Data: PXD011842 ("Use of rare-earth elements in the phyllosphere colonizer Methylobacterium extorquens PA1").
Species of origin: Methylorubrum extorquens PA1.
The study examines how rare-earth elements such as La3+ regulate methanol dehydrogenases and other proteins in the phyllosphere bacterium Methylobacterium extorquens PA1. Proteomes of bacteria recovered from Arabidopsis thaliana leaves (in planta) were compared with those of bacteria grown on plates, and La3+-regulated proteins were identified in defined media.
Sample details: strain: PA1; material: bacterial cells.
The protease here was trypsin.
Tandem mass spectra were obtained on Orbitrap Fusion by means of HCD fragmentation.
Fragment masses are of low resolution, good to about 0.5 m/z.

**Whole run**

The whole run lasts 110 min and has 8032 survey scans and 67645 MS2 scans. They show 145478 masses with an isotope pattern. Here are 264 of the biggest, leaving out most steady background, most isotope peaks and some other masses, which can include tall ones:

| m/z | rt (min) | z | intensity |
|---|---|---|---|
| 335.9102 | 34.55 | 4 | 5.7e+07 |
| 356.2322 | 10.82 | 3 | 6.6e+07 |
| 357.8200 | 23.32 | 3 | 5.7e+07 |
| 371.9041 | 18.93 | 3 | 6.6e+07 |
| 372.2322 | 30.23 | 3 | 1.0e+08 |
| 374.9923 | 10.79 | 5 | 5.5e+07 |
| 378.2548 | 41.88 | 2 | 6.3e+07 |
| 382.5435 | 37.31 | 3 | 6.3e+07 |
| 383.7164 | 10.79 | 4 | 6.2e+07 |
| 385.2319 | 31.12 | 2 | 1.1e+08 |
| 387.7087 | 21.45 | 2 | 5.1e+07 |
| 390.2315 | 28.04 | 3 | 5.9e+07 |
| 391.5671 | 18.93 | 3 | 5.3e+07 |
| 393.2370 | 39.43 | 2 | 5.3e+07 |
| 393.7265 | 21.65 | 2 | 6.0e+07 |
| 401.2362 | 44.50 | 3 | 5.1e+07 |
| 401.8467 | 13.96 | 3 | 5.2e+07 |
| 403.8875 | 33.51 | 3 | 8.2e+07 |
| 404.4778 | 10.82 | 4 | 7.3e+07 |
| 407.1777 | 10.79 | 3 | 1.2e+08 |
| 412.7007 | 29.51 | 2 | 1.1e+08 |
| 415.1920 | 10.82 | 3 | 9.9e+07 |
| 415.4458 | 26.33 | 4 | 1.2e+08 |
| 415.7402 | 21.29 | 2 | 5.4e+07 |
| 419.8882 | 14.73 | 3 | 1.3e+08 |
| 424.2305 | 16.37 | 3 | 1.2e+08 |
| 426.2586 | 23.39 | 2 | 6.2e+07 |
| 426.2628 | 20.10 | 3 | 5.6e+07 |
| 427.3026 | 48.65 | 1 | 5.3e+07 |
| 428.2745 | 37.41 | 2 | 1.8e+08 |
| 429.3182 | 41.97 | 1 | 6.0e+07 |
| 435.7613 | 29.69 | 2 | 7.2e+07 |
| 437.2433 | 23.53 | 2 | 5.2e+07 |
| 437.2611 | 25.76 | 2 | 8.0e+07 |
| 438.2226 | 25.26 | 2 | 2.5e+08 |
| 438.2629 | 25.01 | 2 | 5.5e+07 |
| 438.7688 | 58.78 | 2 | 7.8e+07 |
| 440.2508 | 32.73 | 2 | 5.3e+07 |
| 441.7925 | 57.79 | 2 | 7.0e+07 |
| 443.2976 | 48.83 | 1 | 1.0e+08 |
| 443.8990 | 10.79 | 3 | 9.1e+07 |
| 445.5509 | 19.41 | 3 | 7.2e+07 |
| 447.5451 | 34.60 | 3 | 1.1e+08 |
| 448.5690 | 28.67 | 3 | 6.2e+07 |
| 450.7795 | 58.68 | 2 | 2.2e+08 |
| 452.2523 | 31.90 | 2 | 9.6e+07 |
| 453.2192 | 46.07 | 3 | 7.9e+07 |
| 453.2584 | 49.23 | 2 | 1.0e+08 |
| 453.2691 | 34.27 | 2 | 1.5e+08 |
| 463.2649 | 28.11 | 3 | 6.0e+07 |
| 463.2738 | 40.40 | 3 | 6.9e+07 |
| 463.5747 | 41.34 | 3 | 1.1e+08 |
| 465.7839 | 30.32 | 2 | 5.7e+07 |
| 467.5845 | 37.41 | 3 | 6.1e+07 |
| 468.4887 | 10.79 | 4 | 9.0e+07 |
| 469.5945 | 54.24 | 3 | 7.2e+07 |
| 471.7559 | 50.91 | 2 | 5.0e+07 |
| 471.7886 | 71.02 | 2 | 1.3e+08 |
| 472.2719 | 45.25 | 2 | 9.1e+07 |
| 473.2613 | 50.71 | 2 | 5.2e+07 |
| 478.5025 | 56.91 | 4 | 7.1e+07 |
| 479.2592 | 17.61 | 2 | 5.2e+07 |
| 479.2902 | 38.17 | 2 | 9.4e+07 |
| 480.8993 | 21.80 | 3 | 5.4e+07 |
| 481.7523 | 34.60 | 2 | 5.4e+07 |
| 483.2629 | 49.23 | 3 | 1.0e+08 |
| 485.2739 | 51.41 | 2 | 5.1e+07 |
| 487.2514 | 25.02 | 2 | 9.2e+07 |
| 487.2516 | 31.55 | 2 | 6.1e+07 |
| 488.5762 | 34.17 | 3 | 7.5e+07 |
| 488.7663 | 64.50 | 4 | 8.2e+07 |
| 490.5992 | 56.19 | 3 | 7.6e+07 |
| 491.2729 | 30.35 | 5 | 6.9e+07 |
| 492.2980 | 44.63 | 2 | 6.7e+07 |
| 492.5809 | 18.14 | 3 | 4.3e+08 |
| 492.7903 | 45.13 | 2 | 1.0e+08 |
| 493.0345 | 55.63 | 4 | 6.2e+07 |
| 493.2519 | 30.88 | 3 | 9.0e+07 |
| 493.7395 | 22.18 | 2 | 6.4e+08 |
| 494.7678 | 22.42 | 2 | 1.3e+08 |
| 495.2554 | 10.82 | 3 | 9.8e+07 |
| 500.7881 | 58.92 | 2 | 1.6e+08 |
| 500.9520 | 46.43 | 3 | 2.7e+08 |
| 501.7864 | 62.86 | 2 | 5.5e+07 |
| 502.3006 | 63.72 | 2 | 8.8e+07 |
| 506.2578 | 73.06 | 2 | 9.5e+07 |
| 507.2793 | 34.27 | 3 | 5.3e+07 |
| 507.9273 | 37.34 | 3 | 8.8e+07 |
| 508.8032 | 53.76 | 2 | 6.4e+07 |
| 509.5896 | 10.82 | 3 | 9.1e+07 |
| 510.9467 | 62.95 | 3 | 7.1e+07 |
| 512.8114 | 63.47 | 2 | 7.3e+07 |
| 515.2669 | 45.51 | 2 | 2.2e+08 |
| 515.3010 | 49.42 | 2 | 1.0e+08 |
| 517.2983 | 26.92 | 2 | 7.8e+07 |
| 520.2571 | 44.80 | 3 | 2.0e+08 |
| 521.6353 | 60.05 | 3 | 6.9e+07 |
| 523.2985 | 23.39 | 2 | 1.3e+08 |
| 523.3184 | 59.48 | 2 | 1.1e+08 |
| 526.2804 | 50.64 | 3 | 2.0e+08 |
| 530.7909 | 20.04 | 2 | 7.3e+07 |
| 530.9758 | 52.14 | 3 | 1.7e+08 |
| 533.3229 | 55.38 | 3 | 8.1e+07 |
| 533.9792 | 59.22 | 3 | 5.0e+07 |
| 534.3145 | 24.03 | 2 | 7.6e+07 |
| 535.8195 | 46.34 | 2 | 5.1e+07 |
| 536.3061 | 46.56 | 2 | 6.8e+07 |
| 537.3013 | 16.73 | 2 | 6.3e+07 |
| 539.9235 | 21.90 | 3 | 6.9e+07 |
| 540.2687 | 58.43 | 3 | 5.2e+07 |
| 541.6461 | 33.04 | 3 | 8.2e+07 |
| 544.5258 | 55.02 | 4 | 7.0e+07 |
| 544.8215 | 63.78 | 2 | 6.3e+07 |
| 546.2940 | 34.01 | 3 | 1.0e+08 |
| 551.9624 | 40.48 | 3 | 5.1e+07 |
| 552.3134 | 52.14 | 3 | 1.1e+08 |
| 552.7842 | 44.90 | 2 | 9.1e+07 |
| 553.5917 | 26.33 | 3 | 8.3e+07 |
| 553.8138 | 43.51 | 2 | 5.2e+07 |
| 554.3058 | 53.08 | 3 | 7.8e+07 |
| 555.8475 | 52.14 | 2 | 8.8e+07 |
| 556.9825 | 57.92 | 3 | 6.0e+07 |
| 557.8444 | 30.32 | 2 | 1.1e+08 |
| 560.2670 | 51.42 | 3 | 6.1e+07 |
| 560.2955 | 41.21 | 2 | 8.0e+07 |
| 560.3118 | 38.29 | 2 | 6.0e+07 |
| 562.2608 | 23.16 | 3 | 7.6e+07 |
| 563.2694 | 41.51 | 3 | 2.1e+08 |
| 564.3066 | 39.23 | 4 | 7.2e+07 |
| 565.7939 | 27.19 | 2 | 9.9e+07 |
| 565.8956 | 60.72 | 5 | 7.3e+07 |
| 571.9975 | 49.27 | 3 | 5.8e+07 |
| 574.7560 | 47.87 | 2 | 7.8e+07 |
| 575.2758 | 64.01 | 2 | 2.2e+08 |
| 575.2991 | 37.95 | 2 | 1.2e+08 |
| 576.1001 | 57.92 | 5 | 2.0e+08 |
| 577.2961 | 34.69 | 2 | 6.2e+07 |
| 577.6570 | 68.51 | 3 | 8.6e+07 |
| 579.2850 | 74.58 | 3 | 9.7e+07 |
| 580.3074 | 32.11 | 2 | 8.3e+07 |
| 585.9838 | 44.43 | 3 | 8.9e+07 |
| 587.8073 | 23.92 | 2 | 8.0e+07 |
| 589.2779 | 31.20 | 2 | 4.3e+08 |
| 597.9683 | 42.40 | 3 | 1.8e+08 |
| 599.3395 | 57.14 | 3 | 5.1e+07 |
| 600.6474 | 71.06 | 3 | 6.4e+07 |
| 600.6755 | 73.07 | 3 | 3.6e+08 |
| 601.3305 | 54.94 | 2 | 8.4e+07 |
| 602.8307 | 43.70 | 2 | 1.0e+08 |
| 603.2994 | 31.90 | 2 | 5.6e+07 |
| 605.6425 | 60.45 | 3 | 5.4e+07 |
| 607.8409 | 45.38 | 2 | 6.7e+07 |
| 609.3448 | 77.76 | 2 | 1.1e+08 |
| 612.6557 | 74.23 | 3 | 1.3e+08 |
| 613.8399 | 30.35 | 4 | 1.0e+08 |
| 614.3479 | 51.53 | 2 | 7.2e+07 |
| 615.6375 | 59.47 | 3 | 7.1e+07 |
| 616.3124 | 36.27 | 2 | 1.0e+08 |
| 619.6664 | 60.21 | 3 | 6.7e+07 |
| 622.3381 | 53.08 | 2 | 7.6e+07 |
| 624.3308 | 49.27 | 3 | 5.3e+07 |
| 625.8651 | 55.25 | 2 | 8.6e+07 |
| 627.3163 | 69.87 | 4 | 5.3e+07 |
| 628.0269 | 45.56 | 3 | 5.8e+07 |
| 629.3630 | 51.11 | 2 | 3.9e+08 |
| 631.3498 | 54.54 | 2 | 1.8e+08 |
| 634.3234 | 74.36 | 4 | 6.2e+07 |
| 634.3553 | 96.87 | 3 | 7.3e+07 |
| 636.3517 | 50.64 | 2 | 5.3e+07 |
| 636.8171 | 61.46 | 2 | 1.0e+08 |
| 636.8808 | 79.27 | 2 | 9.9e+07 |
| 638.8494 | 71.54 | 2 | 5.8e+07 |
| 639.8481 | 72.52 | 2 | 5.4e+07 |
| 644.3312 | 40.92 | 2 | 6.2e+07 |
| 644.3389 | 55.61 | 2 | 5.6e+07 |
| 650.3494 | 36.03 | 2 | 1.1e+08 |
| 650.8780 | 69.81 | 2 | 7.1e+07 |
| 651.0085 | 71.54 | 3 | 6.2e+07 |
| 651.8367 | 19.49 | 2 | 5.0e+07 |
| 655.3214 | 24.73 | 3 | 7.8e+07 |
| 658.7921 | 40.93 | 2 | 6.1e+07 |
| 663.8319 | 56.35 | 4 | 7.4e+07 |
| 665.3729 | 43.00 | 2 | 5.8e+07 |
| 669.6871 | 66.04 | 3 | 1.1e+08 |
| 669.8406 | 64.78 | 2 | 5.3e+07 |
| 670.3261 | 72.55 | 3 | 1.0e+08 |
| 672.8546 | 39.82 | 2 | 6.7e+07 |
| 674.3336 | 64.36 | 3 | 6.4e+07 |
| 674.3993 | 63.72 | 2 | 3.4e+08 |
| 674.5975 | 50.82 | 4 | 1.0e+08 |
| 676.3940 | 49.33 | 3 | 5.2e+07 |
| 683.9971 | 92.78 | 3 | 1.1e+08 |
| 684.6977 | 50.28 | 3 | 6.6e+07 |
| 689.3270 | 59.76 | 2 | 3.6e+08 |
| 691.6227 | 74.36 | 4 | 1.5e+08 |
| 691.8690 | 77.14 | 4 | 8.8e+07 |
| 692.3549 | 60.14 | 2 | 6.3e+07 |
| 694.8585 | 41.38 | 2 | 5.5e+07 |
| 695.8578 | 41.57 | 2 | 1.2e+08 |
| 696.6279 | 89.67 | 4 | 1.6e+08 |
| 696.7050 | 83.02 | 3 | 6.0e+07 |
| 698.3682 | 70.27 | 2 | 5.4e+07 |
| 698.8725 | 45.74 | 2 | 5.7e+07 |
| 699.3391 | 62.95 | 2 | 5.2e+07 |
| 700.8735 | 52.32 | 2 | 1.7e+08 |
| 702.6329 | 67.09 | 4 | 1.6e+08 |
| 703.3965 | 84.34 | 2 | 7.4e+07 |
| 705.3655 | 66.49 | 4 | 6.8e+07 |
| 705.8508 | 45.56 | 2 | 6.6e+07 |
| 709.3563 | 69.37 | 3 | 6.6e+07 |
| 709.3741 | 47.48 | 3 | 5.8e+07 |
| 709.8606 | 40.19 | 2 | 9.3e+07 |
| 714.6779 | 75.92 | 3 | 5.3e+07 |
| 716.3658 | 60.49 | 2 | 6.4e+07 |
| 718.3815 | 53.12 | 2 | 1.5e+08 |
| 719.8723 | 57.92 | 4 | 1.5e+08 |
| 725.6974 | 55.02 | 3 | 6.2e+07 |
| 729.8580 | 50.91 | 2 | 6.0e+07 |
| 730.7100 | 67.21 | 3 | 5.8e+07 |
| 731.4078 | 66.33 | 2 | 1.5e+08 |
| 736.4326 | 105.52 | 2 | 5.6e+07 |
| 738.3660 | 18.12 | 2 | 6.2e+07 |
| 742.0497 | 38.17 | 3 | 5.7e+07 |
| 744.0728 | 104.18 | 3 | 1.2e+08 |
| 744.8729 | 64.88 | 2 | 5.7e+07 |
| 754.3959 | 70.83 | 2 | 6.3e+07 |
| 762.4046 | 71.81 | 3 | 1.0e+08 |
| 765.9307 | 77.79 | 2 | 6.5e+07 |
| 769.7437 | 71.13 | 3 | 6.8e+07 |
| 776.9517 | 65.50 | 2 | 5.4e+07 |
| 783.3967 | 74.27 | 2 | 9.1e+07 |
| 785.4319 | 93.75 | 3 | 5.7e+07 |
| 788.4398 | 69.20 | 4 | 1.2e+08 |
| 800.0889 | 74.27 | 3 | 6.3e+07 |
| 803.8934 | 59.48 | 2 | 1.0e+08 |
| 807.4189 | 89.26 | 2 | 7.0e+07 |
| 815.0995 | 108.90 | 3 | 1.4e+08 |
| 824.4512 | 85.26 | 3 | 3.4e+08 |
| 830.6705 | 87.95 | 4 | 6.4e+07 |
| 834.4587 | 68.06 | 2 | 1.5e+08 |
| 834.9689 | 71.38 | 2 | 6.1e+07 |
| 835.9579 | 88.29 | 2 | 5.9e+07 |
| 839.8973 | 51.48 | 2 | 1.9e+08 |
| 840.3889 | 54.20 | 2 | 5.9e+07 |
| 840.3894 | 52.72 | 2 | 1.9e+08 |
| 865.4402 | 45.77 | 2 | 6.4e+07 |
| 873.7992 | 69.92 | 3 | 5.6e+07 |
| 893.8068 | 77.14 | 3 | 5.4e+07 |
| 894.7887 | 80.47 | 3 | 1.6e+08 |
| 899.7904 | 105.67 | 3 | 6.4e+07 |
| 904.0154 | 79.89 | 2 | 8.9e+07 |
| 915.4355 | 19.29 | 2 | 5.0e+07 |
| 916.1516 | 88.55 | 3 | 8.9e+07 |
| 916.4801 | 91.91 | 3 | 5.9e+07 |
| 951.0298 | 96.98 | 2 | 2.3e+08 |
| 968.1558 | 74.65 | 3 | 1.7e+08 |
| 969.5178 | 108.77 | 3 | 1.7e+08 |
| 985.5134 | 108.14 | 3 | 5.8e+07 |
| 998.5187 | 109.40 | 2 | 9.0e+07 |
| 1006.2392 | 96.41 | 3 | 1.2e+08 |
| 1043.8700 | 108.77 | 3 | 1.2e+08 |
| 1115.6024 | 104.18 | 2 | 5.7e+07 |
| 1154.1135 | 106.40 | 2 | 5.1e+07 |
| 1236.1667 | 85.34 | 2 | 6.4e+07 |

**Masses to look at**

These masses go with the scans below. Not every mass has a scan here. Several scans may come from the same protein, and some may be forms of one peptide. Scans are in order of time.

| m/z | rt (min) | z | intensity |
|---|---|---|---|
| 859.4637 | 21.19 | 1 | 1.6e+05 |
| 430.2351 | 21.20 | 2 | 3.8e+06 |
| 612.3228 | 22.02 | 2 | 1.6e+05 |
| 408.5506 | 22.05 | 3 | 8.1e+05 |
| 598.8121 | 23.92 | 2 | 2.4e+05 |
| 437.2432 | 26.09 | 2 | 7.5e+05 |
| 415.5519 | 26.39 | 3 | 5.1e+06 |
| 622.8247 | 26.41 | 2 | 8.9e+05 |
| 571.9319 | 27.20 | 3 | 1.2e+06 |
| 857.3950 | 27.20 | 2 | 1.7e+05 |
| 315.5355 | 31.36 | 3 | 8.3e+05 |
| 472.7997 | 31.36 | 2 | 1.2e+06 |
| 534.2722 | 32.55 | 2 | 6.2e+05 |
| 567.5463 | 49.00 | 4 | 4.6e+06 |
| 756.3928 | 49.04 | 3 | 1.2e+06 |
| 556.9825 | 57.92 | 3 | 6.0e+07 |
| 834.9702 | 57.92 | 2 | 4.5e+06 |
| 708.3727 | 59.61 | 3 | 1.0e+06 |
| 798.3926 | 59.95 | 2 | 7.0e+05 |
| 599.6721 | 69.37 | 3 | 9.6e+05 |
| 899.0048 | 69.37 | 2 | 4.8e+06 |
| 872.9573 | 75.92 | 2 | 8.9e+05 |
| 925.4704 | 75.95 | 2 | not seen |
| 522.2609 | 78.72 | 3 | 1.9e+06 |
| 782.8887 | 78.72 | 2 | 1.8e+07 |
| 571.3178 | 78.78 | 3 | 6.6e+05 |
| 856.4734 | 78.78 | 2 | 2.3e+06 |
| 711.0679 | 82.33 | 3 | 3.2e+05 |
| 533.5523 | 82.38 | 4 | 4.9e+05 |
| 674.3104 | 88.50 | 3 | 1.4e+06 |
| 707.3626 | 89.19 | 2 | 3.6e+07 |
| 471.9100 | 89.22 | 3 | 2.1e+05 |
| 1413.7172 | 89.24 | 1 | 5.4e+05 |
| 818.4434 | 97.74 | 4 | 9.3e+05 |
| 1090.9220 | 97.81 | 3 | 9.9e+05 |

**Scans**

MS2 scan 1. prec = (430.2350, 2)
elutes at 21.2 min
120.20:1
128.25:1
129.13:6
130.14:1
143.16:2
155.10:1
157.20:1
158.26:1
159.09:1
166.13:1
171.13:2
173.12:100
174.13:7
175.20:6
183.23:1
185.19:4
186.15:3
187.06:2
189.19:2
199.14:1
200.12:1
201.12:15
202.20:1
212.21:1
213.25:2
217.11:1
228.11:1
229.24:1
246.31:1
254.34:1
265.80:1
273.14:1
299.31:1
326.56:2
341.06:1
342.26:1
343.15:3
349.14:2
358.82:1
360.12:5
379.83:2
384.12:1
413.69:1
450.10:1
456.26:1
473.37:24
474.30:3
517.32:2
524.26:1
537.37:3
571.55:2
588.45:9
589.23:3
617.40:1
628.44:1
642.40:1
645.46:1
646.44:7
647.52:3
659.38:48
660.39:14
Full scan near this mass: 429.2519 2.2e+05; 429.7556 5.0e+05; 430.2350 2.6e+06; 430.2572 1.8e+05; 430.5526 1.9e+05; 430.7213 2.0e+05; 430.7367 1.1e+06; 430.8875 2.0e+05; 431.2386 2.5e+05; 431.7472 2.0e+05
Identified fragments: 175.20 y1, 360.12 y3, 473.37 y4, 588.45 y5, 659.38 y6, 201.12 b2, 343.15 y3-NH3, 173.12 a2, 474.30 y4 M+1, 660.39 y6 M+1
Match: TVADLNAR [confident, 99%]
Protein: AMP-binding protein (KEC54_12170, A0AAX3WL43, Methylorubrum extorquens)

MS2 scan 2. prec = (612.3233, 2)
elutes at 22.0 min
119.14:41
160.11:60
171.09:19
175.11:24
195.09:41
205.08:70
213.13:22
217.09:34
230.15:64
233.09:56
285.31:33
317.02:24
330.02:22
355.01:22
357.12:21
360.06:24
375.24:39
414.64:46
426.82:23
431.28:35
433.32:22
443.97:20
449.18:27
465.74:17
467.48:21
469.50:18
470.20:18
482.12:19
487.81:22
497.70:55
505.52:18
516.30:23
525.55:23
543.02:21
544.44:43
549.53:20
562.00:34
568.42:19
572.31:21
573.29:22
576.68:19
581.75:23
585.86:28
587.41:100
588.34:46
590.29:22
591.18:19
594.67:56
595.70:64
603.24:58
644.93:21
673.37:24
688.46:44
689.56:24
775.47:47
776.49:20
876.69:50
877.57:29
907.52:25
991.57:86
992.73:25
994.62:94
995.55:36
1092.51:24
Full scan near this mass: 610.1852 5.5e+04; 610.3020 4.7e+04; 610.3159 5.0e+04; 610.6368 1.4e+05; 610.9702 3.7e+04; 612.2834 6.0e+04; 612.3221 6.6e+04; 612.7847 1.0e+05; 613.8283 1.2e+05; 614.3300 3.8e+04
Identified fragments: 175.11 y1, 360.06 y3, 431.28 y4, 544.44 y5, 673.37 y6, 907.52 y8, 994.62 y9, 497.70 y9^2, 562.00 y10^2, 230.15 b2, 317.02 b3, 525.55 b10^2, 285.31 y2-H2O, 213.13 b2-NH3, 603.24 parent-H2O^2, 995.55 y9 M+1
Match: TQSSFELAGKR [confident, 99%]
Protein: Aspartate carbamoyltransferase catalytic subunit (pyrB, A9W737, Methylorubrum extorquens)

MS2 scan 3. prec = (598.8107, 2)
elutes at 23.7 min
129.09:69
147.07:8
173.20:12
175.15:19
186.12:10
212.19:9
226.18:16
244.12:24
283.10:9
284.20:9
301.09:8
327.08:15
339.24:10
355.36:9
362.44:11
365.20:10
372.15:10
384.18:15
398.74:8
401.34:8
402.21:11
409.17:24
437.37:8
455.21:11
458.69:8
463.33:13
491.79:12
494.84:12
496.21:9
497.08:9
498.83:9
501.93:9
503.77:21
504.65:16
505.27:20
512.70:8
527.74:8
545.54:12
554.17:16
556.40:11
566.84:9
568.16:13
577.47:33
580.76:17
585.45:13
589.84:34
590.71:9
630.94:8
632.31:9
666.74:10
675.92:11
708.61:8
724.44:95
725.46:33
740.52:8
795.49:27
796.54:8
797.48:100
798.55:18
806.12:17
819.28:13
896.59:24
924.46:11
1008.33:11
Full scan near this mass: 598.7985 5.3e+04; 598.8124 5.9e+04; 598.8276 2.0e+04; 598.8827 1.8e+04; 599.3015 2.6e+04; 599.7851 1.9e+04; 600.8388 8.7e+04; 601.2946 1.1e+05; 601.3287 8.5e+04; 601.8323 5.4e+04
Identified fragments: 175.15 y1, 409.17 y3, 556.40 y4, 724.44 y6, 795.49 y7, 896.59 y8, 173.20 b2, 301.09 b3, 402.21 b4, 283.10 b3-H2O, 284.20 b3-NH3, 384.18 b4-H2O, 455.21 b5-H2O, 589.84 parent-H2O^2, 725.46 y6 M+1, 796.54 y7 M+1
Match: TAQTAPAFPHR [confident, 99%]
Protein: Aspartate carbamoyltransferase catalytic subunit (pyrB, A9W737, Methylorubrum extorquens)

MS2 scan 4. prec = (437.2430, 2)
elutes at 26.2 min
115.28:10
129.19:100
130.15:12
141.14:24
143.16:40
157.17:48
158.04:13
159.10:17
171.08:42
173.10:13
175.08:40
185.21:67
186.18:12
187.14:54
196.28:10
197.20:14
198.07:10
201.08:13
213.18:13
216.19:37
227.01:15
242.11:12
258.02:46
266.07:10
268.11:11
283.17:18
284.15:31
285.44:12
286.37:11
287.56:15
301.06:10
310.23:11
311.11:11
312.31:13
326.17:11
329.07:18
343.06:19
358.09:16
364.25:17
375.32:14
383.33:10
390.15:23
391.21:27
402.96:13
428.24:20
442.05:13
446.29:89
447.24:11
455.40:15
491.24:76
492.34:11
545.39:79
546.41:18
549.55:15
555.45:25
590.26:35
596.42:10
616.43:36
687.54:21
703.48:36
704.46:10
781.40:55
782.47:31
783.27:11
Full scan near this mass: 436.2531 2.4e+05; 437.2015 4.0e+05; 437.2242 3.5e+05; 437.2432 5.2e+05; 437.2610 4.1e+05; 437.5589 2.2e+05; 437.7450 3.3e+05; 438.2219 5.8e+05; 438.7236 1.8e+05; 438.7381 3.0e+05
Identified fragments: 175.08 y1, 375.32 y3, 446.29 y4, 545.39 y5, 616.43 y6, 687.54 y7, 187.14 b2, 258.02 b3, 157.17 y1-H2O, 311.11 b4-H2O, 159.10 a2, 447.24 y4 M+1, 546.41 y5 M+1
Match: ADAAVALSR [confident, 99%]
Protein: Aspartate carbamoyltransferase catalytic subunit (pyrB, A9W737, Methylorubrum extorquens)

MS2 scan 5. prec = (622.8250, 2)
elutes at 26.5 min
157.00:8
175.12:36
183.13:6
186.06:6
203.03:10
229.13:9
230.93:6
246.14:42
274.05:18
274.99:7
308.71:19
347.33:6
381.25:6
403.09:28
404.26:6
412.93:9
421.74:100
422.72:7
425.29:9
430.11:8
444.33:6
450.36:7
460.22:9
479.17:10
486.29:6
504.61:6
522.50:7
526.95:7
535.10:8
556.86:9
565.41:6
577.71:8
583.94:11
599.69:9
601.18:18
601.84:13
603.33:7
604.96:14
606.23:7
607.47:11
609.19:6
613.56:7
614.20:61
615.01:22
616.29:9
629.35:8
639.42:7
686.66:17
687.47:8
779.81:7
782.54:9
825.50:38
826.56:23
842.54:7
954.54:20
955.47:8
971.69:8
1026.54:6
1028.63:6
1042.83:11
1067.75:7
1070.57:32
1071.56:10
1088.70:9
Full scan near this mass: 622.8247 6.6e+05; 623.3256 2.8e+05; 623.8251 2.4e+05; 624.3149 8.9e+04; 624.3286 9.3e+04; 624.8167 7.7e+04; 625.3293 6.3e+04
Identified fragments: 175.12 y1, 347.33 y3, 460.22 y4, 616.29 y5, 308.71 y5^2, 842.54 y7, 421.74 y7^2, 971.69 y8, 486.29 y8^2, 274.05 b2, 403.09 b3, 629.35 b5, 1070.57 b9, 157.00 y1-H2O, 229.13 y2-NH3, 825.50 y7-NH3, 412.93 y7-H2O^2, 954.54 y8-NH3, 246.14 y2 or a2, 614.20 parent-H2O^2, 404.26 b3 M+1, 826.56 y7-NH3 M+1, 955.47 y8-NH3 M+1, 1071.56 b9 M+1
Match: C[Carbamidomethyl]LEPERITAR [confident, 99%]
Protein: Large ribosomal subunit protein uL16 (rplP, A9W4Q8, Methylorubrum extorquens)

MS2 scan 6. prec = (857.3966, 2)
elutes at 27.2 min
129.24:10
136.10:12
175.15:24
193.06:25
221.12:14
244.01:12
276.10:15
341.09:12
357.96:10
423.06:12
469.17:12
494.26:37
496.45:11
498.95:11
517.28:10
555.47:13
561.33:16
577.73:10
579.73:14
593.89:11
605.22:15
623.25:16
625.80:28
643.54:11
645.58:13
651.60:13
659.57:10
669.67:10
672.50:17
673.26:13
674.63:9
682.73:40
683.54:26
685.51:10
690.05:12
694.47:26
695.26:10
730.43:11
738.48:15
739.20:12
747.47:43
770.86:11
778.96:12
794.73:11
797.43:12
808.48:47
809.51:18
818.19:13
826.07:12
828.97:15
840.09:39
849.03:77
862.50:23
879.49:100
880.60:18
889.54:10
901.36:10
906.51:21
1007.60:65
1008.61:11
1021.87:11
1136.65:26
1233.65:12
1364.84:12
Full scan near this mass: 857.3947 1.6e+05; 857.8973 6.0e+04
Identified fragments: 175.15 y1, 276.10 y2, 494.26 y4, 623.25 y5, 694.47 y6, 808.48 y7, 879.49 y8, 1007.60 y9, 1136.65 y10, 625.80 y11^2, 1364.84 y12, 682.73 y12^2, 747.47 y13^2, 828.97 y14^2, 221.12 b2, 906.51 b8, 862.50 y8-NH3, 1233.65 y11-NH3, 561.33 b5-NH3, 193.06 a2, 136.10 imm. Y, 809.51 y7 M+1, 880.60 y8 M+1, 1008.61 y9 M+1
Match: GYENNEKANAEAFTR [confident, 99%]
Protein: AMP-binding protein (KEC54_12170, A0AAX3WL43, Methylorubrum extorquens)

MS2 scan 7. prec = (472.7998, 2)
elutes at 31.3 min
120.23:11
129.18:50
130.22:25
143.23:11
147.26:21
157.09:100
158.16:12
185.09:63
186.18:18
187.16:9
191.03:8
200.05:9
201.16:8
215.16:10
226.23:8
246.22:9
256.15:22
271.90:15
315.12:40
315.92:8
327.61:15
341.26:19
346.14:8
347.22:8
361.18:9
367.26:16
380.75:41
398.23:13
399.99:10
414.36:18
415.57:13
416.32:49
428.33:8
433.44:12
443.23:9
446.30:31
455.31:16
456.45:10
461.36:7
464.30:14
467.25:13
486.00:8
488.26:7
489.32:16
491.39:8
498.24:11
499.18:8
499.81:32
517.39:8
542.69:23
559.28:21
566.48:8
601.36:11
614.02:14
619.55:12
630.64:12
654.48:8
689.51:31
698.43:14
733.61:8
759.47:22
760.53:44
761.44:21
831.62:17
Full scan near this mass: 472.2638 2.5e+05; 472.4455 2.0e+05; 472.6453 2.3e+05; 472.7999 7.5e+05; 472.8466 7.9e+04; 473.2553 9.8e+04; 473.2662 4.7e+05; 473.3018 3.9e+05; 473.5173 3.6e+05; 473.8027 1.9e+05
Identified fragments: 147.26 y1, 315.12 y3, 414.36 y4, 271.90 y5^2, 689.51 y6, 760.53 y7, 380.75 y7^2, 831.62 y8, 416.32 y8^2, 185.09 b2, 256.15 b3, 630.64 b6, 129.18 y1-H2O, 157.09 a2, 120.23 imm. F, 761.44 y7 M+1
Match: LAAFKVPAK [confident, 99%]
Protein: AMP-binding protein (KEC54_12170, A0AAX3WL43, Methylorubrum extorquens)

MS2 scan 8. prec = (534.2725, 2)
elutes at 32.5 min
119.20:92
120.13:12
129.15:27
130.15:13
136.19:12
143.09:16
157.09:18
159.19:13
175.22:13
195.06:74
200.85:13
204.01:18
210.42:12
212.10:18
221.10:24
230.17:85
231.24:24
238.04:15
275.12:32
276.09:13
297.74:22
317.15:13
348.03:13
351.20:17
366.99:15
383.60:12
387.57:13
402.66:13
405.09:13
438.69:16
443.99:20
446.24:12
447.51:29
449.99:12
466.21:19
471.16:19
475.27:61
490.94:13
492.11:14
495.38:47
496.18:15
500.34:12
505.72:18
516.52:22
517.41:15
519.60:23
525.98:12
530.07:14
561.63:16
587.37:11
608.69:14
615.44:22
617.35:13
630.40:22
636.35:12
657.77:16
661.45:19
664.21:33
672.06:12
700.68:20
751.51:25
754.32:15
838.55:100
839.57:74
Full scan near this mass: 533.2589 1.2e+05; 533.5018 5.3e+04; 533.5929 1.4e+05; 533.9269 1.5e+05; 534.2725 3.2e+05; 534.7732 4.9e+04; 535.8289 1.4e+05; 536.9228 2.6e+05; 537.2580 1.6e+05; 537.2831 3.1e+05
Against scan 2, the neutral mass is about 156.10 Da lighter. Shared peaks include scan 2's b2 and b3. Moved by the same mass: scan 2's y3 to 204.01 (y2 here), y4 to 275.12 (y3 here), y8 to 751.51 (y7 here), y9 to 838.55 (y8 here).
Identified fragments: 204.01 y2, 275.12 y3, 664.21 y6, 751.51 y7, 838.55 y8, 230.17 b2, 317.15 b3, 129.15 y1-H2O, 212.10 b2-H2O
Match: TQSSFELAGK [confident, 99%]
Protein: Aspartate carbamoyltransferase catalytic subunit (pyrB, A9W737, Methylorubrum extorquens)

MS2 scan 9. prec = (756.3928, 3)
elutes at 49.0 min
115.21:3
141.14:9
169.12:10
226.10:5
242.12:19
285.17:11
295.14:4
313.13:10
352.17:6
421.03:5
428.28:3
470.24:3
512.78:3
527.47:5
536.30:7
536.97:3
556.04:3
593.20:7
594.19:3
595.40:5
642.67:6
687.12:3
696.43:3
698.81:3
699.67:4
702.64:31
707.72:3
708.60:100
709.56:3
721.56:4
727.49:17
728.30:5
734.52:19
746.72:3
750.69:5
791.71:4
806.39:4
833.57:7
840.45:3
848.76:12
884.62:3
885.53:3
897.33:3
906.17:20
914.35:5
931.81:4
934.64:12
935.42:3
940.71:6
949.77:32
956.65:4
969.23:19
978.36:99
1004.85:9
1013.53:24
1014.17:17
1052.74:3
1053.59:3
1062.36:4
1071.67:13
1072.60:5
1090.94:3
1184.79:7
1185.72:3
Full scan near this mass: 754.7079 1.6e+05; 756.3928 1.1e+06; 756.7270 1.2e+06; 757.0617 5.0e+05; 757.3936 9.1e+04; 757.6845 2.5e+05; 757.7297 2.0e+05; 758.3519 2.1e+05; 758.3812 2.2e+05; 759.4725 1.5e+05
Identified fragments: 833.57 y8, 934.64 y9, 1071.67 y10, 1184.79 y11, 642.67 y12^2, 734.52 y14^2, 848.76 y16^2, 906.17 y17^2, 949.77 y18^2, 978.36 y19^2, 1013.53 y20^2, 1062.36 y21^2, 708.60 y21^3, 727.49 y22^3, 242.12 b3, 313.13 b4, 969.23 y19-H2O^2, 1004.85 y20-H2O^2, 702.64 y21-H2O^3, 352.17 b5-H2O, 285.17 a4, 1072.60 y10 M+1, 1185.72 y11 M+1
Match: SGPAGSDDIALVLHTSGTTSRPK [confident, 99%]
Protein: AMP-binding protein (KEC54_12170, A0AAX3WL43, Methylorubrum extorquens)

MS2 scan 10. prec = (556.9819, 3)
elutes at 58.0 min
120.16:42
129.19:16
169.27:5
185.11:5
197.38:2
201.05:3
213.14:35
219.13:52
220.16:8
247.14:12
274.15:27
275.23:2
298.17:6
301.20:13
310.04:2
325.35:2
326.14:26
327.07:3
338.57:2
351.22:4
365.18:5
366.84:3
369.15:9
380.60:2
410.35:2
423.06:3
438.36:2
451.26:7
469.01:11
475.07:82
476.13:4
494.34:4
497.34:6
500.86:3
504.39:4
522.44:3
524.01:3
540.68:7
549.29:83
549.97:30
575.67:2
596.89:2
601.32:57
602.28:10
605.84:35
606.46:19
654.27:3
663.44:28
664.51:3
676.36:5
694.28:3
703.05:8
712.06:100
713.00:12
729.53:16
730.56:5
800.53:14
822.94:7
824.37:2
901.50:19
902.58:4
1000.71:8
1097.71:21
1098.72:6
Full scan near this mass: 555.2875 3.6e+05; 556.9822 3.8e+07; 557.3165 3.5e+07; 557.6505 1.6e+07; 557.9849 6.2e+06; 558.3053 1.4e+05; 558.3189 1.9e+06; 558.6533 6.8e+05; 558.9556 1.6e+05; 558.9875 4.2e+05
Identified fragments: 274.15 y2, 504.39 y4, 601.32 y5, 729.53 y6, 365.18 y6^2, 800.53 y7, 901.50 y8, 451.26 y8^2, 1000.71 y9, 500.86 y9^2, 1097.71 y10, 549.29 y10^2, 605.84 y11^2, 663.44 y12^2, 712.06 y13^2, 475.07 y13^3, 247.14 b2, 703.05 y13-H2O^2, 326.14 b3-H2O, 219.13 a2, 301.20 y5^2 or y8^3, 120.16 imm. F, 602.28 y5 M+1, 730.56 y6 M+1, 902.58 y8 M+1, 1098.72 y10 M+1
Match: VFPDLPVTAKPTEVR [confident, 99%]
Protein: Large ribosomal subunit protein uL16 (rplP, A9W4Q8, Methylorubrum extorquens)

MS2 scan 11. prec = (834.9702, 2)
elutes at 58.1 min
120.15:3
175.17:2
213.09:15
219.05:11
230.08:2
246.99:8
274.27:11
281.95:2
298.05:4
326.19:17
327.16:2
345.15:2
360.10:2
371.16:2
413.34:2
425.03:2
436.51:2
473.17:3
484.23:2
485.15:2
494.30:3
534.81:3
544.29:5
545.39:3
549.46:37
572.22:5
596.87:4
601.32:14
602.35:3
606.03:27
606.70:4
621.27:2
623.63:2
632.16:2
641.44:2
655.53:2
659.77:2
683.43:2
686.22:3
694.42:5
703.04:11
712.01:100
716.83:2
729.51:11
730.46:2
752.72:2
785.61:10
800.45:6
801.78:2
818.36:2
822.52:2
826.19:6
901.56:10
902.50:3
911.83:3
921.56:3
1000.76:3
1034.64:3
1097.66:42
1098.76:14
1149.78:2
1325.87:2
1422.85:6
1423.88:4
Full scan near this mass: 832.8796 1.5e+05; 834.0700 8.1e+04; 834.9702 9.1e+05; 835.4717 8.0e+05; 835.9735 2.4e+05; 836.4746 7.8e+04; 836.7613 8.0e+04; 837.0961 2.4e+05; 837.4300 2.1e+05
Same neutral mass as scan 10, in a different charge state and at about the same time. Recurring here: that scan's y5, y6, y7, y8, y10, y10^2, y11^2 and y13^2.
Identified fragments: 175.17 y1, 274.27 y2, 601.32 y5, 729.51 y6, 800.45 y7, 901.56 y8, 1097.66 y10, 549.46 y10^2, 606.03 y11^2, 1325.87 y12, 1422.85 y13, 712.01 y13^2, 785.61 y14^2, 572.22 b5, 703.04 y13-H2O^2, 326.19 b3-H2O, 219.05 a2, 544.29 a5, 641.44 a6, 120.15 imm. F, 602.35 y5 M+1, 730.46 y6 M+1, 902.50 y8 M+1, 1098.76 y10 M+1, 1423.88 y13 M+1
Match: VFPDLPVTAKPTEVR [confident, 99%]
Protein: Large ribosomal subunit protein uL16 (rplP, A9W4Q8, Methylorubrum extorquens)

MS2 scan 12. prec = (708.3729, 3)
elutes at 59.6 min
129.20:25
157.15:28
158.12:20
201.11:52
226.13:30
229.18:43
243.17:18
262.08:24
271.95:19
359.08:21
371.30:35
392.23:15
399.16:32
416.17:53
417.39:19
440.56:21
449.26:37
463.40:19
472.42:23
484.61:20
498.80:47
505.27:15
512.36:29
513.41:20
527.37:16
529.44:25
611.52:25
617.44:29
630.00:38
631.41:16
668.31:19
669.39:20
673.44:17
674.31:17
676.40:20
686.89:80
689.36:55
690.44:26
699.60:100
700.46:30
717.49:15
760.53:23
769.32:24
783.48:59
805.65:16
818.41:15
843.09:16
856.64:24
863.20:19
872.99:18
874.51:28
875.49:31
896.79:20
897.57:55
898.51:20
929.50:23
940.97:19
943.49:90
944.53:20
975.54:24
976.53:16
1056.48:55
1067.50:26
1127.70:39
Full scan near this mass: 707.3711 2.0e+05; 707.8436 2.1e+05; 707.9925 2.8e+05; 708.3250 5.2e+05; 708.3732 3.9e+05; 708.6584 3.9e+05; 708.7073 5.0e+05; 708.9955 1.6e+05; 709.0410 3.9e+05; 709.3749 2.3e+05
Identified fragments: 262.08 y2, 399.16 y3, 512.36 y4, 611.52 y5, 783.48 y7, 392.23 y7^2, 943.49 y8, 472.42 y8^2, 1056.48 y9, 1127.70 y10, 940.97 y18^2, 243.17 b2, 769.32 b8, 897.57 b9, 449.26 b9^2, 498.80 b10^2, 1067.50 b11, 699.60 b14^2, 863.20 b17^2, 157.15 y1-H2O, 226.13 b2-NH3, 898.51 b9 M+1, 944.53 y8 M+1
Match: NKGGIEGLQVAIC[Carbamidomethyl]GDVLHSR [confident, 99%]
Protein: Aspartate carbamoyltransferase catalytic subunit (pyrB, A9W737, Methylorubrum extorquens)

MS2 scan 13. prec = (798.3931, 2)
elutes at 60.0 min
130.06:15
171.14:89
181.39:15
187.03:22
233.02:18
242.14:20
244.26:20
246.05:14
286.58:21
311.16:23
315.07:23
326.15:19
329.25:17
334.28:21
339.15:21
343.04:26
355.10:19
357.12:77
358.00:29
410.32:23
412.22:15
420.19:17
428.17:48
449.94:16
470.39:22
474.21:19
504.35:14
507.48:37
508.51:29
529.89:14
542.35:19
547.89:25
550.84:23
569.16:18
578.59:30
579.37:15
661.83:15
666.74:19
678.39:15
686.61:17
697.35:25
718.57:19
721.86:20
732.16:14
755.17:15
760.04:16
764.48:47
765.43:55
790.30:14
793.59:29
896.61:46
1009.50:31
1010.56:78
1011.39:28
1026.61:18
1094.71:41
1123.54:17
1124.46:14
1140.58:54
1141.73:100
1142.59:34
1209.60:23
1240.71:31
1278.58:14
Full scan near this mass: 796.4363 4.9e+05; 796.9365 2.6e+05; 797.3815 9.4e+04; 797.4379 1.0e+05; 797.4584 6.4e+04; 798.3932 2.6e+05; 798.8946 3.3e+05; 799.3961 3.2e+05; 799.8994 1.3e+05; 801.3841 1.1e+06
Identified fragments: 420.19 y4, 507.48 y5, 764.48 y8, 1009.50 y10, 1140.58 y11, 171.14 b2, 242.14 b3, 357.12 b4, 1123.54 y11-NH3, 339.15 b4-H2O, 329.25 a4, 1124.46 y11-NH3 M+1
Match: LGADVMNMSVASSSVK [confident, 99%]
Protein: Aspartate carbamoyltransferase catalytic subunit (pyrB, A9W737, Methylorubrum extorquens)

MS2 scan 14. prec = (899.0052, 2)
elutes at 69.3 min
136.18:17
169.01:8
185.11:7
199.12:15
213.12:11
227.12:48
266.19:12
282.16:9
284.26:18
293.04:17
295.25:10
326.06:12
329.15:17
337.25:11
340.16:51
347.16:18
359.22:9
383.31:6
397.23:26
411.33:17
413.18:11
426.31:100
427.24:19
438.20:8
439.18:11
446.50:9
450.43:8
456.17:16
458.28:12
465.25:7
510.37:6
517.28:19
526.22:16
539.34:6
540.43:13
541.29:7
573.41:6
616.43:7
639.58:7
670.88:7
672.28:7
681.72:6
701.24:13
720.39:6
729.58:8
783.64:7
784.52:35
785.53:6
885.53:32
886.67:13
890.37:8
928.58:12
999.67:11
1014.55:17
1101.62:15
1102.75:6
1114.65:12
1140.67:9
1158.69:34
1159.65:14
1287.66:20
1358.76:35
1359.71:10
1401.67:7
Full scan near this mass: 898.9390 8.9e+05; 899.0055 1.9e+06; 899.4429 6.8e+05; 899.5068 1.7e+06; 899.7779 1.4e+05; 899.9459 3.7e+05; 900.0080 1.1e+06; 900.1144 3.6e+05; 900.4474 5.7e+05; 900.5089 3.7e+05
Identified fragments: 347.16 y3, 517.28 y5, 616.43 y6, 784.52 y8, 885.53 y9, 1014.55 y10, 1101.62 y11, 1158.69 y12, 1287.66 y13, 1358.76 y14, 729.58 y15^2, 227.12 b2, 340.16 b3, 510.37 b5, 639.58 b6, 783.64 b8, 329.15 y3-H2O, 1140.67 y12-H2O, 670.88 y14-H2O^2, 720.39 y15-H2O^2, 199.12 a2, 411.33 a4, 785.53 y8 M+1, 886.67 y9 M+1, 1102.75 y11 M+1, 1159.65 y12 M+1, 1359.71 y14 M+1
Match: LLLVAEGSETPAVAVAEK [confident, 99%]
Protein: AMP-binding protein (KEC54_12170, A0AAX3WL43, Methylorubrum extorquens)

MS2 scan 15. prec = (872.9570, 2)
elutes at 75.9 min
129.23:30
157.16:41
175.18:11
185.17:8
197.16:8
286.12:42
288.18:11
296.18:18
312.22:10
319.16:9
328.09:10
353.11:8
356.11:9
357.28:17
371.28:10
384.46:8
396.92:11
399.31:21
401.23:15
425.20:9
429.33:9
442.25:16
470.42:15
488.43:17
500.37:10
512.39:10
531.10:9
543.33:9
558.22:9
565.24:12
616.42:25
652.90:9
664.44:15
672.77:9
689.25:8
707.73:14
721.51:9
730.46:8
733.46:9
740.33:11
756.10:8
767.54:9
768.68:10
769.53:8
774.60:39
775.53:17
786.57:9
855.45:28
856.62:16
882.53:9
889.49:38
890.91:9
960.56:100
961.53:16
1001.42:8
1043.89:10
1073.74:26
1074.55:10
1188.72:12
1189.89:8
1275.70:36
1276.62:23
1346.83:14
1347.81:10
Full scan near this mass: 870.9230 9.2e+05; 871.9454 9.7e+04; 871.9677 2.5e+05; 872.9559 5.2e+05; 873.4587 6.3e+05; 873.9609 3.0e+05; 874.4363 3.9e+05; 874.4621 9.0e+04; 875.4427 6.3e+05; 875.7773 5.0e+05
Identified fragments: 175.18 y1, 288.18 y2, 401.23 y3, 488.43 y4, 616.42 y5, 774.60 y7, 889.49 y8, 960.56 y9, 1073.74 y10, 1188.72 y11, 1275.70 y12, 1346.83 y13, 730.46 y14^2, 157.16 b2, 286.12 b3, 399.31 b4, 470.42 b5, 767.54 b8-H2O, 129.23 a2, 371.28 a4, 442.25 a5, 775.53 y7 M+1, 961.53 y9 M+1, 1074.55 y10 M+1, 1189.89 y11 M+1, 1276.62 y12 M+1, 1347.81 y13 M+1
Match: GVEIASDIADGTQSLIR [confident, 99%]
Protein: Aspartate carbamoyltransferase catalytic subunit (pyrB, A9W737, Methylorubrum extorquens)

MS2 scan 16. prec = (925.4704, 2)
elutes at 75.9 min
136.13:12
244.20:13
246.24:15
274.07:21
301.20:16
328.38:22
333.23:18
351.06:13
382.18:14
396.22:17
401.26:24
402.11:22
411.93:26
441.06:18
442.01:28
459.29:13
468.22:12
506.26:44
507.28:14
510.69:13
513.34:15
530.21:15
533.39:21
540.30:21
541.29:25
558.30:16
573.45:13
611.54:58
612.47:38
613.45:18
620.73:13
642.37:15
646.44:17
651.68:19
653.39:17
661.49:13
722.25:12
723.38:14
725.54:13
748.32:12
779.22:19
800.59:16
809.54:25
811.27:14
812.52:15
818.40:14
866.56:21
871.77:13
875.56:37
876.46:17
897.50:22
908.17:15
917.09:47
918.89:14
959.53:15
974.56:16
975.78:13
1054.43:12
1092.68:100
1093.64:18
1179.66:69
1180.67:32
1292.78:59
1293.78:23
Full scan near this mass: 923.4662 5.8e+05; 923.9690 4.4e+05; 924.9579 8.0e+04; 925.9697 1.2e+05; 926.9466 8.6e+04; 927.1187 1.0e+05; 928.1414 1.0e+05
Identified fragments: 333.23 y3, 533.39 y5, 646.44 y6, 809.54 y7, 866.56 y8, 1092.68 y10, 1179.66 y11, 1292.78 y12, 274.07 b3, 459.29 b5, 558.30 b6, 540.30 b6-H2O, 541.29 b6-NH3, 653.39 b7-H2O, 246.24 a3, 136.13 imm. Y, 1093.64 y10 M+1, 1180.67 y11 M+1, 1293.78 y12 M+1
Match: TGDQGVLSPEGYLSITGR [confident, 99%]
Protein: AMP-binding protein (KEC54_12170, A0AAX3WL43, Methylorubrum extorquens)

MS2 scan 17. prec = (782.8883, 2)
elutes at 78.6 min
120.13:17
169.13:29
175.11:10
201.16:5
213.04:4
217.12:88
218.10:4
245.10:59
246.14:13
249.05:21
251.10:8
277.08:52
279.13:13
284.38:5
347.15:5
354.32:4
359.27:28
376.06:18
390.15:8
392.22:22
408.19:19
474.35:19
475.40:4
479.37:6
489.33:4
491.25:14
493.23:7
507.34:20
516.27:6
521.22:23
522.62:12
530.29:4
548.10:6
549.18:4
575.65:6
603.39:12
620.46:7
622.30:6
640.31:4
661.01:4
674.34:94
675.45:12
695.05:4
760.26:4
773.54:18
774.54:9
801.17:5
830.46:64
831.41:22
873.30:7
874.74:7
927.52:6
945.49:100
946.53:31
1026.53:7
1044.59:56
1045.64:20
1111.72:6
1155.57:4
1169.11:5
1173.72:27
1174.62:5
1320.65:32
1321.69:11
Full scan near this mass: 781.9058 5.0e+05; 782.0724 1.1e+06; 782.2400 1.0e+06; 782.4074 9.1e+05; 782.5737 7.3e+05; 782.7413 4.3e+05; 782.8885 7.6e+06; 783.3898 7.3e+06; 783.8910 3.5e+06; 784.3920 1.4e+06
Identified fragments: 175.11 y1, 246.14 y2, 359.27 y3, 474.35 y4, 603.39 y5, 674.34 y6, 773.54 y7, 830.46 y8, 945.49 y9, 1044.59 y10, 1173.72 y11, 1320.65 y12, 661.01 y12^2, 245.10 b2, 392.22 b3, 521.22 b4, 620.46 b5, 927.52 y9-H2O, 1026.53 y10-H2O, 1155.57 y11-H2O, 873.30 b8-H2O, 217.12 a2, 493.23 a4, 120.13 imm. F, 475.40 y4 M+1, 675.45 y6 M+1, 774.54 y7 M+1, 831.41 y8 M+1, 946.53 y9 M+1, 1045.64 y10 M+1, 1174.62 y11 M+1, 1321.69 y12 M+1
Match: IMFEVDGVAEDIAR [confident, 99%]
Protein: Large ribosomal subunit protein uL16 (rplP, A9W4Q8, Methylorubrum extorquens)

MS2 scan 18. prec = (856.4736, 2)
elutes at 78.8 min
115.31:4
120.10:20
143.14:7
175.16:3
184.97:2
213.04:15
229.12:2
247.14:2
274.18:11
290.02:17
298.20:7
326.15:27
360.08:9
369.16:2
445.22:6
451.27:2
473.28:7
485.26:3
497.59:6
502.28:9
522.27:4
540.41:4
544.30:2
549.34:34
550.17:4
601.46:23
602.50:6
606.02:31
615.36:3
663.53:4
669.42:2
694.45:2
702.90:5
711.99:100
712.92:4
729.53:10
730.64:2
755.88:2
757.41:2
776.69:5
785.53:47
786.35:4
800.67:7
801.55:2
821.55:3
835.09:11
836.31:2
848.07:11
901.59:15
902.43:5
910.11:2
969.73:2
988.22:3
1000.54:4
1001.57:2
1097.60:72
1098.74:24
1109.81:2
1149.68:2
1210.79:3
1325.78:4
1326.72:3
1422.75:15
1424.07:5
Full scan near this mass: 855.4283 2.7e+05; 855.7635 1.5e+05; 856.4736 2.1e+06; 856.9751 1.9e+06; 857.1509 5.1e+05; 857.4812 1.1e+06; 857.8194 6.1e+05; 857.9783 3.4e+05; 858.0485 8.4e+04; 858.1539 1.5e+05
Against scan 11, this peptide measures about 43.01 Da heavier. The peaks in common include scan 11's y8, y10, y10^2, y11^2, y12, y13, y13^2 and y14^2. Moved by the same mass: scan 11's b5 to 615.36.
Identified fragments: 175.16 y1, 274.18 y2, 601.46 y5, 729.53 y6, 800.67 y7, 901.59 y8, 451.27 y8^2, 1000.54 y9, 1097.60 y10, 549.34 y10^2, 1210.79 y11, 606.02 y11^2, 1325.78 y12, 663.53 y12^2, 1422.75 y13, 711.99 y13^2, 785.53 y14^2, 143.14 b1, 290.02 b2, 502.28 b4, 615.36 b5, 369.16 b3-H2O, 694.45 b6-H2O, 115.31 a1, 120.10 imm. F, 602.50 y5 M+1, 730.64 y6 M+1, 801.55 y7 M+1, 902.43 y8 M+1, 1001.57 y9 M+1, 1098.74 y10 M+1, 1326.72 y12 M+1
Match: [Carbamyl]-VFPDLPVTAKPTEVR [probable, 85%]; anything else [unlikely, 15%]
Protein: Large ribosomal subunit protein uL16 (rplP, A9W4Q8, Methylorubrum extorquens)

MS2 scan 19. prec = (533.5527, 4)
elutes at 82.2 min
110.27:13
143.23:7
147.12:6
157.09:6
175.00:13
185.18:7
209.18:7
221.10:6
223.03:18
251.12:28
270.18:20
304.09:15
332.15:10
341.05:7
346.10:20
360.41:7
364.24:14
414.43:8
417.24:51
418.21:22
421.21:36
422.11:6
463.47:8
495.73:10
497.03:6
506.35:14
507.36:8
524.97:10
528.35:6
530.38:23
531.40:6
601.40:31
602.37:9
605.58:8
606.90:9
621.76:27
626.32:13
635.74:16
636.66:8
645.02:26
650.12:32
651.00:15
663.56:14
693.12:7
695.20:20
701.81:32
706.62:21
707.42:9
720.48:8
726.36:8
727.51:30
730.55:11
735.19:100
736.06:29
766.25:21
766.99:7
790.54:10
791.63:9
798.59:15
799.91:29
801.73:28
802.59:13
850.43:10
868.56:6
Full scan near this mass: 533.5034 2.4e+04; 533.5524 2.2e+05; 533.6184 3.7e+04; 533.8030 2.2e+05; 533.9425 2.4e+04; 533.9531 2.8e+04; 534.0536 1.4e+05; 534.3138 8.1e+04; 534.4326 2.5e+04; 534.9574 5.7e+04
Identified fragments: 175.00 y1, 304.09 y2, 417.24 y3, 209.18 y3^2, 530.38 y4, 601.40 y5, 528.35 y9^2, 650.12 y11^2, 706.62 y12^2, 735.19 y13^2, 799.91 y14^2, 251.12 b2, 364.24 b3, 421.21 b4, 332.15 b6^2, 720.48 b7, 645.02 b12^2, 701.81 b13^2, 766.25 b14^2, 801.73 b15^2, 157.09 y1-H2O, 790.54 y14-H2O^2, 506.35 a5, 422.11 b4 M+1, 531.40 y4 M+1, 602.37 y5 M+1
Match: HLLGIEGLSRPDIEALLER [confident, 99%]
Protein: Aspartate carbamoyltransferase catalytic subunit (pyrB, A9W737, Methylorubrum extorquens)

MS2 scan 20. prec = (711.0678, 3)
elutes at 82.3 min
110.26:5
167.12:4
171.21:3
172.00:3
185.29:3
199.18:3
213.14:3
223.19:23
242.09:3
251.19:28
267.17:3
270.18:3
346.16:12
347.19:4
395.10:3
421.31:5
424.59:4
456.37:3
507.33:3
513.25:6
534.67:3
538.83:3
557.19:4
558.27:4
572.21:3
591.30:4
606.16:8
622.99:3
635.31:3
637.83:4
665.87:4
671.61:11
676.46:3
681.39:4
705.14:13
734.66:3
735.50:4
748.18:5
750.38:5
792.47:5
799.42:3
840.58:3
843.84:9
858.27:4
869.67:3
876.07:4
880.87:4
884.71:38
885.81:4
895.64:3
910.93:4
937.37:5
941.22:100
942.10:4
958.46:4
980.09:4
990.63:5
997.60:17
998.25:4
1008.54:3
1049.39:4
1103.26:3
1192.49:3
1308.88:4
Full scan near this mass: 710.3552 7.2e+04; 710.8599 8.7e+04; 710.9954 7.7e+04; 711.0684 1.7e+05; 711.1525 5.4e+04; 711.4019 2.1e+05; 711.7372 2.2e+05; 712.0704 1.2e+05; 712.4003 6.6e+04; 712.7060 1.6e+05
The same neutral mass as scan 19, at another charge and at about the same time. Recurring here: scan 19's b2, b4 and y14^2.
Identified fragments: 843.84 y7, 958.46 y8, 606.16 y10^2, 799.42 y14^2, 884.71 y16^2, 941.22 y17^2, 997.60 y18^2, 251.19 b2, 421.31 b4, 538.83 b10^2, 346.16 b3-H2O, 223.19 a2, 705.14 parent-H2O^3
Match: HLLGIEGLSRPDIEALLER [confident, 99%]
Protein: Aspartate carbamoyltransferase catalytic subunit (pyrB, A9W737, Methylorubrum extorquens)

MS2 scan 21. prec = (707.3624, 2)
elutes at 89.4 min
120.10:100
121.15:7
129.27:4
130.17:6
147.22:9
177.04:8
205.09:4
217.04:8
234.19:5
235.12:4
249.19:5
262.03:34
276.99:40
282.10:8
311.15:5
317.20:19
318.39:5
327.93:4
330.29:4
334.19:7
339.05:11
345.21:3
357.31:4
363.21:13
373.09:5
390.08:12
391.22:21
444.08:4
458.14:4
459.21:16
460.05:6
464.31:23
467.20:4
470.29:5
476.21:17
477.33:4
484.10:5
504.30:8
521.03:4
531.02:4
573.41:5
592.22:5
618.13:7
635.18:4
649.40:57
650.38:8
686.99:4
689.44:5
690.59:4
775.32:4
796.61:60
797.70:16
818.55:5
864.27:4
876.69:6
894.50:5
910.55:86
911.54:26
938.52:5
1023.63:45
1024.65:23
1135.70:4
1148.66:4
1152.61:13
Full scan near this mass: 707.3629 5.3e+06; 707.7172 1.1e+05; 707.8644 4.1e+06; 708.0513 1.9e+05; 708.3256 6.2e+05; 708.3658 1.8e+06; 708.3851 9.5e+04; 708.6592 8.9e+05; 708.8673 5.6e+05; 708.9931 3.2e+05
Identified fragments: 147.22 y1, 317.20 y3, 464.31 y4, 649.40 y6, 796.61 y7, 910.55 y8, 1023.63 y9, 1152.61 y10, 262.03 b3, 391.22 b4, 504.30 b5, 130.17 y1-NH3, 1135.70 y10-NH3, 234.19 a3, 363.21 a4, 476.21 a5, 120.10 imm. F, 650.38 y6 M+1, 797.70 y7 M+1, 911.54 y8 M+1, 1024.65 y9 M+1
Match: GGFELNFGQFGLK [confident, 99%]
Protein: Large ribosomal subunit protein uL16 (rplP, A9W4Q8, Methylorubrum extorquens)

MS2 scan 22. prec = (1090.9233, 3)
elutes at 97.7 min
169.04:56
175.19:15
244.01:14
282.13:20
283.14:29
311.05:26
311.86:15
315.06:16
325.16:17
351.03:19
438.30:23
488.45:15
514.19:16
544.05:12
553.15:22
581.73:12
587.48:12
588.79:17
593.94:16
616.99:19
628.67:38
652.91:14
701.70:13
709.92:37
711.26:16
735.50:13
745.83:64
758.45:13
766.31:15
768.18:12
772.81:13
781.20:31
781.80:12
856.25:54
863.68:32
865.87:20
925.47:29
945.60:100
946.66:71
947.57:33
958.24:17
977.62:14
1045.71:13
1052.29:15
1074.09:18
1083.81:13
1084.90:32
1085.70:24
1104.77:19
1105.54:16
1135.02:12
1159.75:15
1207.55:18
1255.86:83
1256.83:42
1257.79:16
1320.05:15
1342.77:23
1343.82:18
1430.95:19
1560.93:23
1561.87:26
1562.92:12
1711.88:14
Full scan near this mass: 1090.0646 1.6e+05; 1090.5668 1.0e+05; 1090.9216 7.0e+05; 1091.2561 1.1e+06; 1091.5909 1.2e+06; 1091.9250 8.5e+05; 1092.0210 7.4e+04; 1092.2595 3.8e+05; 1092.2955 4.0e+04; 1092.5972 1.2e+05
Identified fragments: 175.19 y1, 735.50 y6, 945.60 y8, 1255.86 y12, 628.67 y12^2, 1342.77 y13, 856.25 y17^2, 169.04 b2, 863.68 b8, 1104.77 b10, 553.15 b10^2, 588.79 b11^2, 616.99 b12^2, 709.92 b14^2, 745.83 b15^2, 1560.93 b16, 781.20 b16^2, 1083.81 y10-H2O, 946.66 y8 M+1, 1256.83 y12 M+1, 1343.82 y13 M+1, 1561.87 b16 M+1
Match: PATTLHELIQAGADAAPALSSPGGVPLTFQALR [confident, 99%]
Protein: AMP-binding protein (KEC54_12170, A0AAX3WL43, Methylorubrum extorquens)

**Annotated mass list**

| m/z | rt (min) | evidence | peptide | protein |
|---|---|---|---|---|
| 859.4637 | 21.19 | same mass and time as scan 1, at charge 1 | TVADLNAR | AMP-binding protein (A0AAX3WL43) |
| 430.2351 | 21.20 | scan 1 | TVADLNAR | AMP-binding protein (A0AAX3WL43) |
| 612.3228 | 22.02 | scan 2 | TQSSFELAGKR | pyrB |
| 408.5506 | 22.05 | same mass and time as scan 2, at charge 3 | TQSSFELAGKR | pyrB |
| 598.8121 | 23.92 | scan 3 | TAQTAPAFPHR | pyrB |
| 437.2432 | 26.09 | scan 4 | ADAAVALSR | pyrB |
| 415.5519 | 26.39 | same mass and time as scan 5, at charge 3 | C[Carbamidomethyl]LEPERITAR | rplP |
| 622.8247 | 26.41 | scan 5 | C[Carbamidomethyl]LEPERITAR | rplP |
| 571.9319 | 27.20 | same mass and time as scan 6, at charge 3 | GYENNEKANAEAFTR | AMP-binding protein (A0AAX3WL43) |
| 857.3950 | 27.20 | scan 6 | GYENNEKANAEAFTR | AMP-binding protein (A0AAX3WL43) |
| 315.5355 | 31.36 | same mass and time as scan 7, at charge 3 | LAAFKVPAK | AMP-binding protein (A0AAX3WL43) |
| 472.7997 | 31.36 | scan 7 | LAAFKVPAK | AMP-binding protein (A0AAX3WL43) |
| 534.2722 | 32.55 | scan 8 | TQSSFELAGK | pyrB |
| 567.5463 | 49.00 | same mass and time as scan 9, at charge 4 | SGPAGSDDIALVLHTSGTTSRPK | AMP-binding protein (A0AAX3WL43) |
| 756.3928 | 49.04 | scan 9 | SGPAGSDDIALVLHTSGTTSRPK | AMP-binding protein (A0AAX3WL43) |
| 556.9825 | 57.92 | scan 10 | VFPDLPVTAKPTEVR | rplP |
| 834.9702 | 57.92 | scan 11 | VFPDLPVTAKPTEVR | rplP |
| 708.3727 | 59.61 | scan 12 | NKGGIEGLQVAIC[Carbamidomethyl]GDVLHSR | pyrB |
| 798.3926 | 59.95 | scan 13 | LGADVMNMSVASSSVK | pyrB |
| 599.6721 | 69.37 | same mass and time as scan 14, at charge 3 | LLLVAEGSETPAVAVAEK | AMP-binding protein (A0AAX3WL43) |
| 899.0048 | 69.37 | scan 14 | LLLVAEGSETPAVAVAEK | AMP-binding protein (A0AAX3WL43) |
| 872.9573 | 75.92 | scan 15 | GVEIASDIADGTQSLIR | pyrB |
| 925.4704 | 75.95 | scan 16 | TGDQGVLSPEGYLSITGR | AMP-binding protein (A0AAX3WL43) |
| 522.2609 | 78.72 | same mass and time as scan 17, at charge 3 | IMFEVDGVAEDIAR | rplP |
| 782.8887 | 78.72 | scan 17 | IMFEVDGVAEDIAR | rplP |
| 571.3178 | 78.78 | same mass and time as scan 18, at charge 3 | [Carbamyl]-VFPDLPVTAKPTEVR | rplP |
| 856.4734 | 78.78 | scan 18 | [Carbamyl]-VFPDLPVTAKPTEVR | rplP |
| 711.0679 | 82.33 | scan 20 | HLLGIEGLSRPDIEALLER | pyrB |
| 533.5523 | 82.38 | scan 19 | HLLGIEGLSRPDIEALLER | pyrB |
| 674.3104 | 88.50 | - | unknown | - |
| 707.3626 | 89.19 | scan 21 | GGFELNFGQFGLK | rplP |
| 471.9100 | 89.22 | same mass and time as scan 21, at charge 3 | GGFELNFGQFGLK | rplP |
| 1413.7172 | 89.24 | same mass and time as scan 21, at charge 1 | GGFELNFGQFGLK | rplP |
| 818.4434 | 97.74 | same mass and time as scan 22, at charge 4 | PATTLHELIQAGADAAPALSSPGGVPLTFQALR | AMP-binding protein (A0AAX3WL43) |
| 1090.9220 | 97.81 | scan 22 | PATTLHELIQAGADAAPALSSPGGVPLTFQALR | AMP-binding protein (A0AAX3WL43) |

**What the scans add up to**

- Scans 1, 6, 7, 9, 14, 16 and 22: 7 peptides of AMP-binding protein (KEC54_12170, A0AAX3WL43, Methylorubrum extorquens). These scans cover residues 20-52, 58-65, 119-136, 170-192, 385-399, 405-422 and 491-499 of its 526 residues.
- Scans 2, 3, 4, 8, 12, 13, 15, 19 and 20: 8 peptides of Aspartate carbamoyltransferase catalytic subunit (pyrB, A9W737, Methylorubrum extorquens). These scans cover residues 2-40, 65-91, 156-175 and 275-291 of its 315 residues.
- Scans 5, 10, 11, 17, 18 and 21: 4 peptides of Large ribosomal subunit protein uL16 (rplP, A9W4Q8, Methylorubrum extorquens). These scans cover residues 23-45, 68-82 and 102-115 of its 137 residues.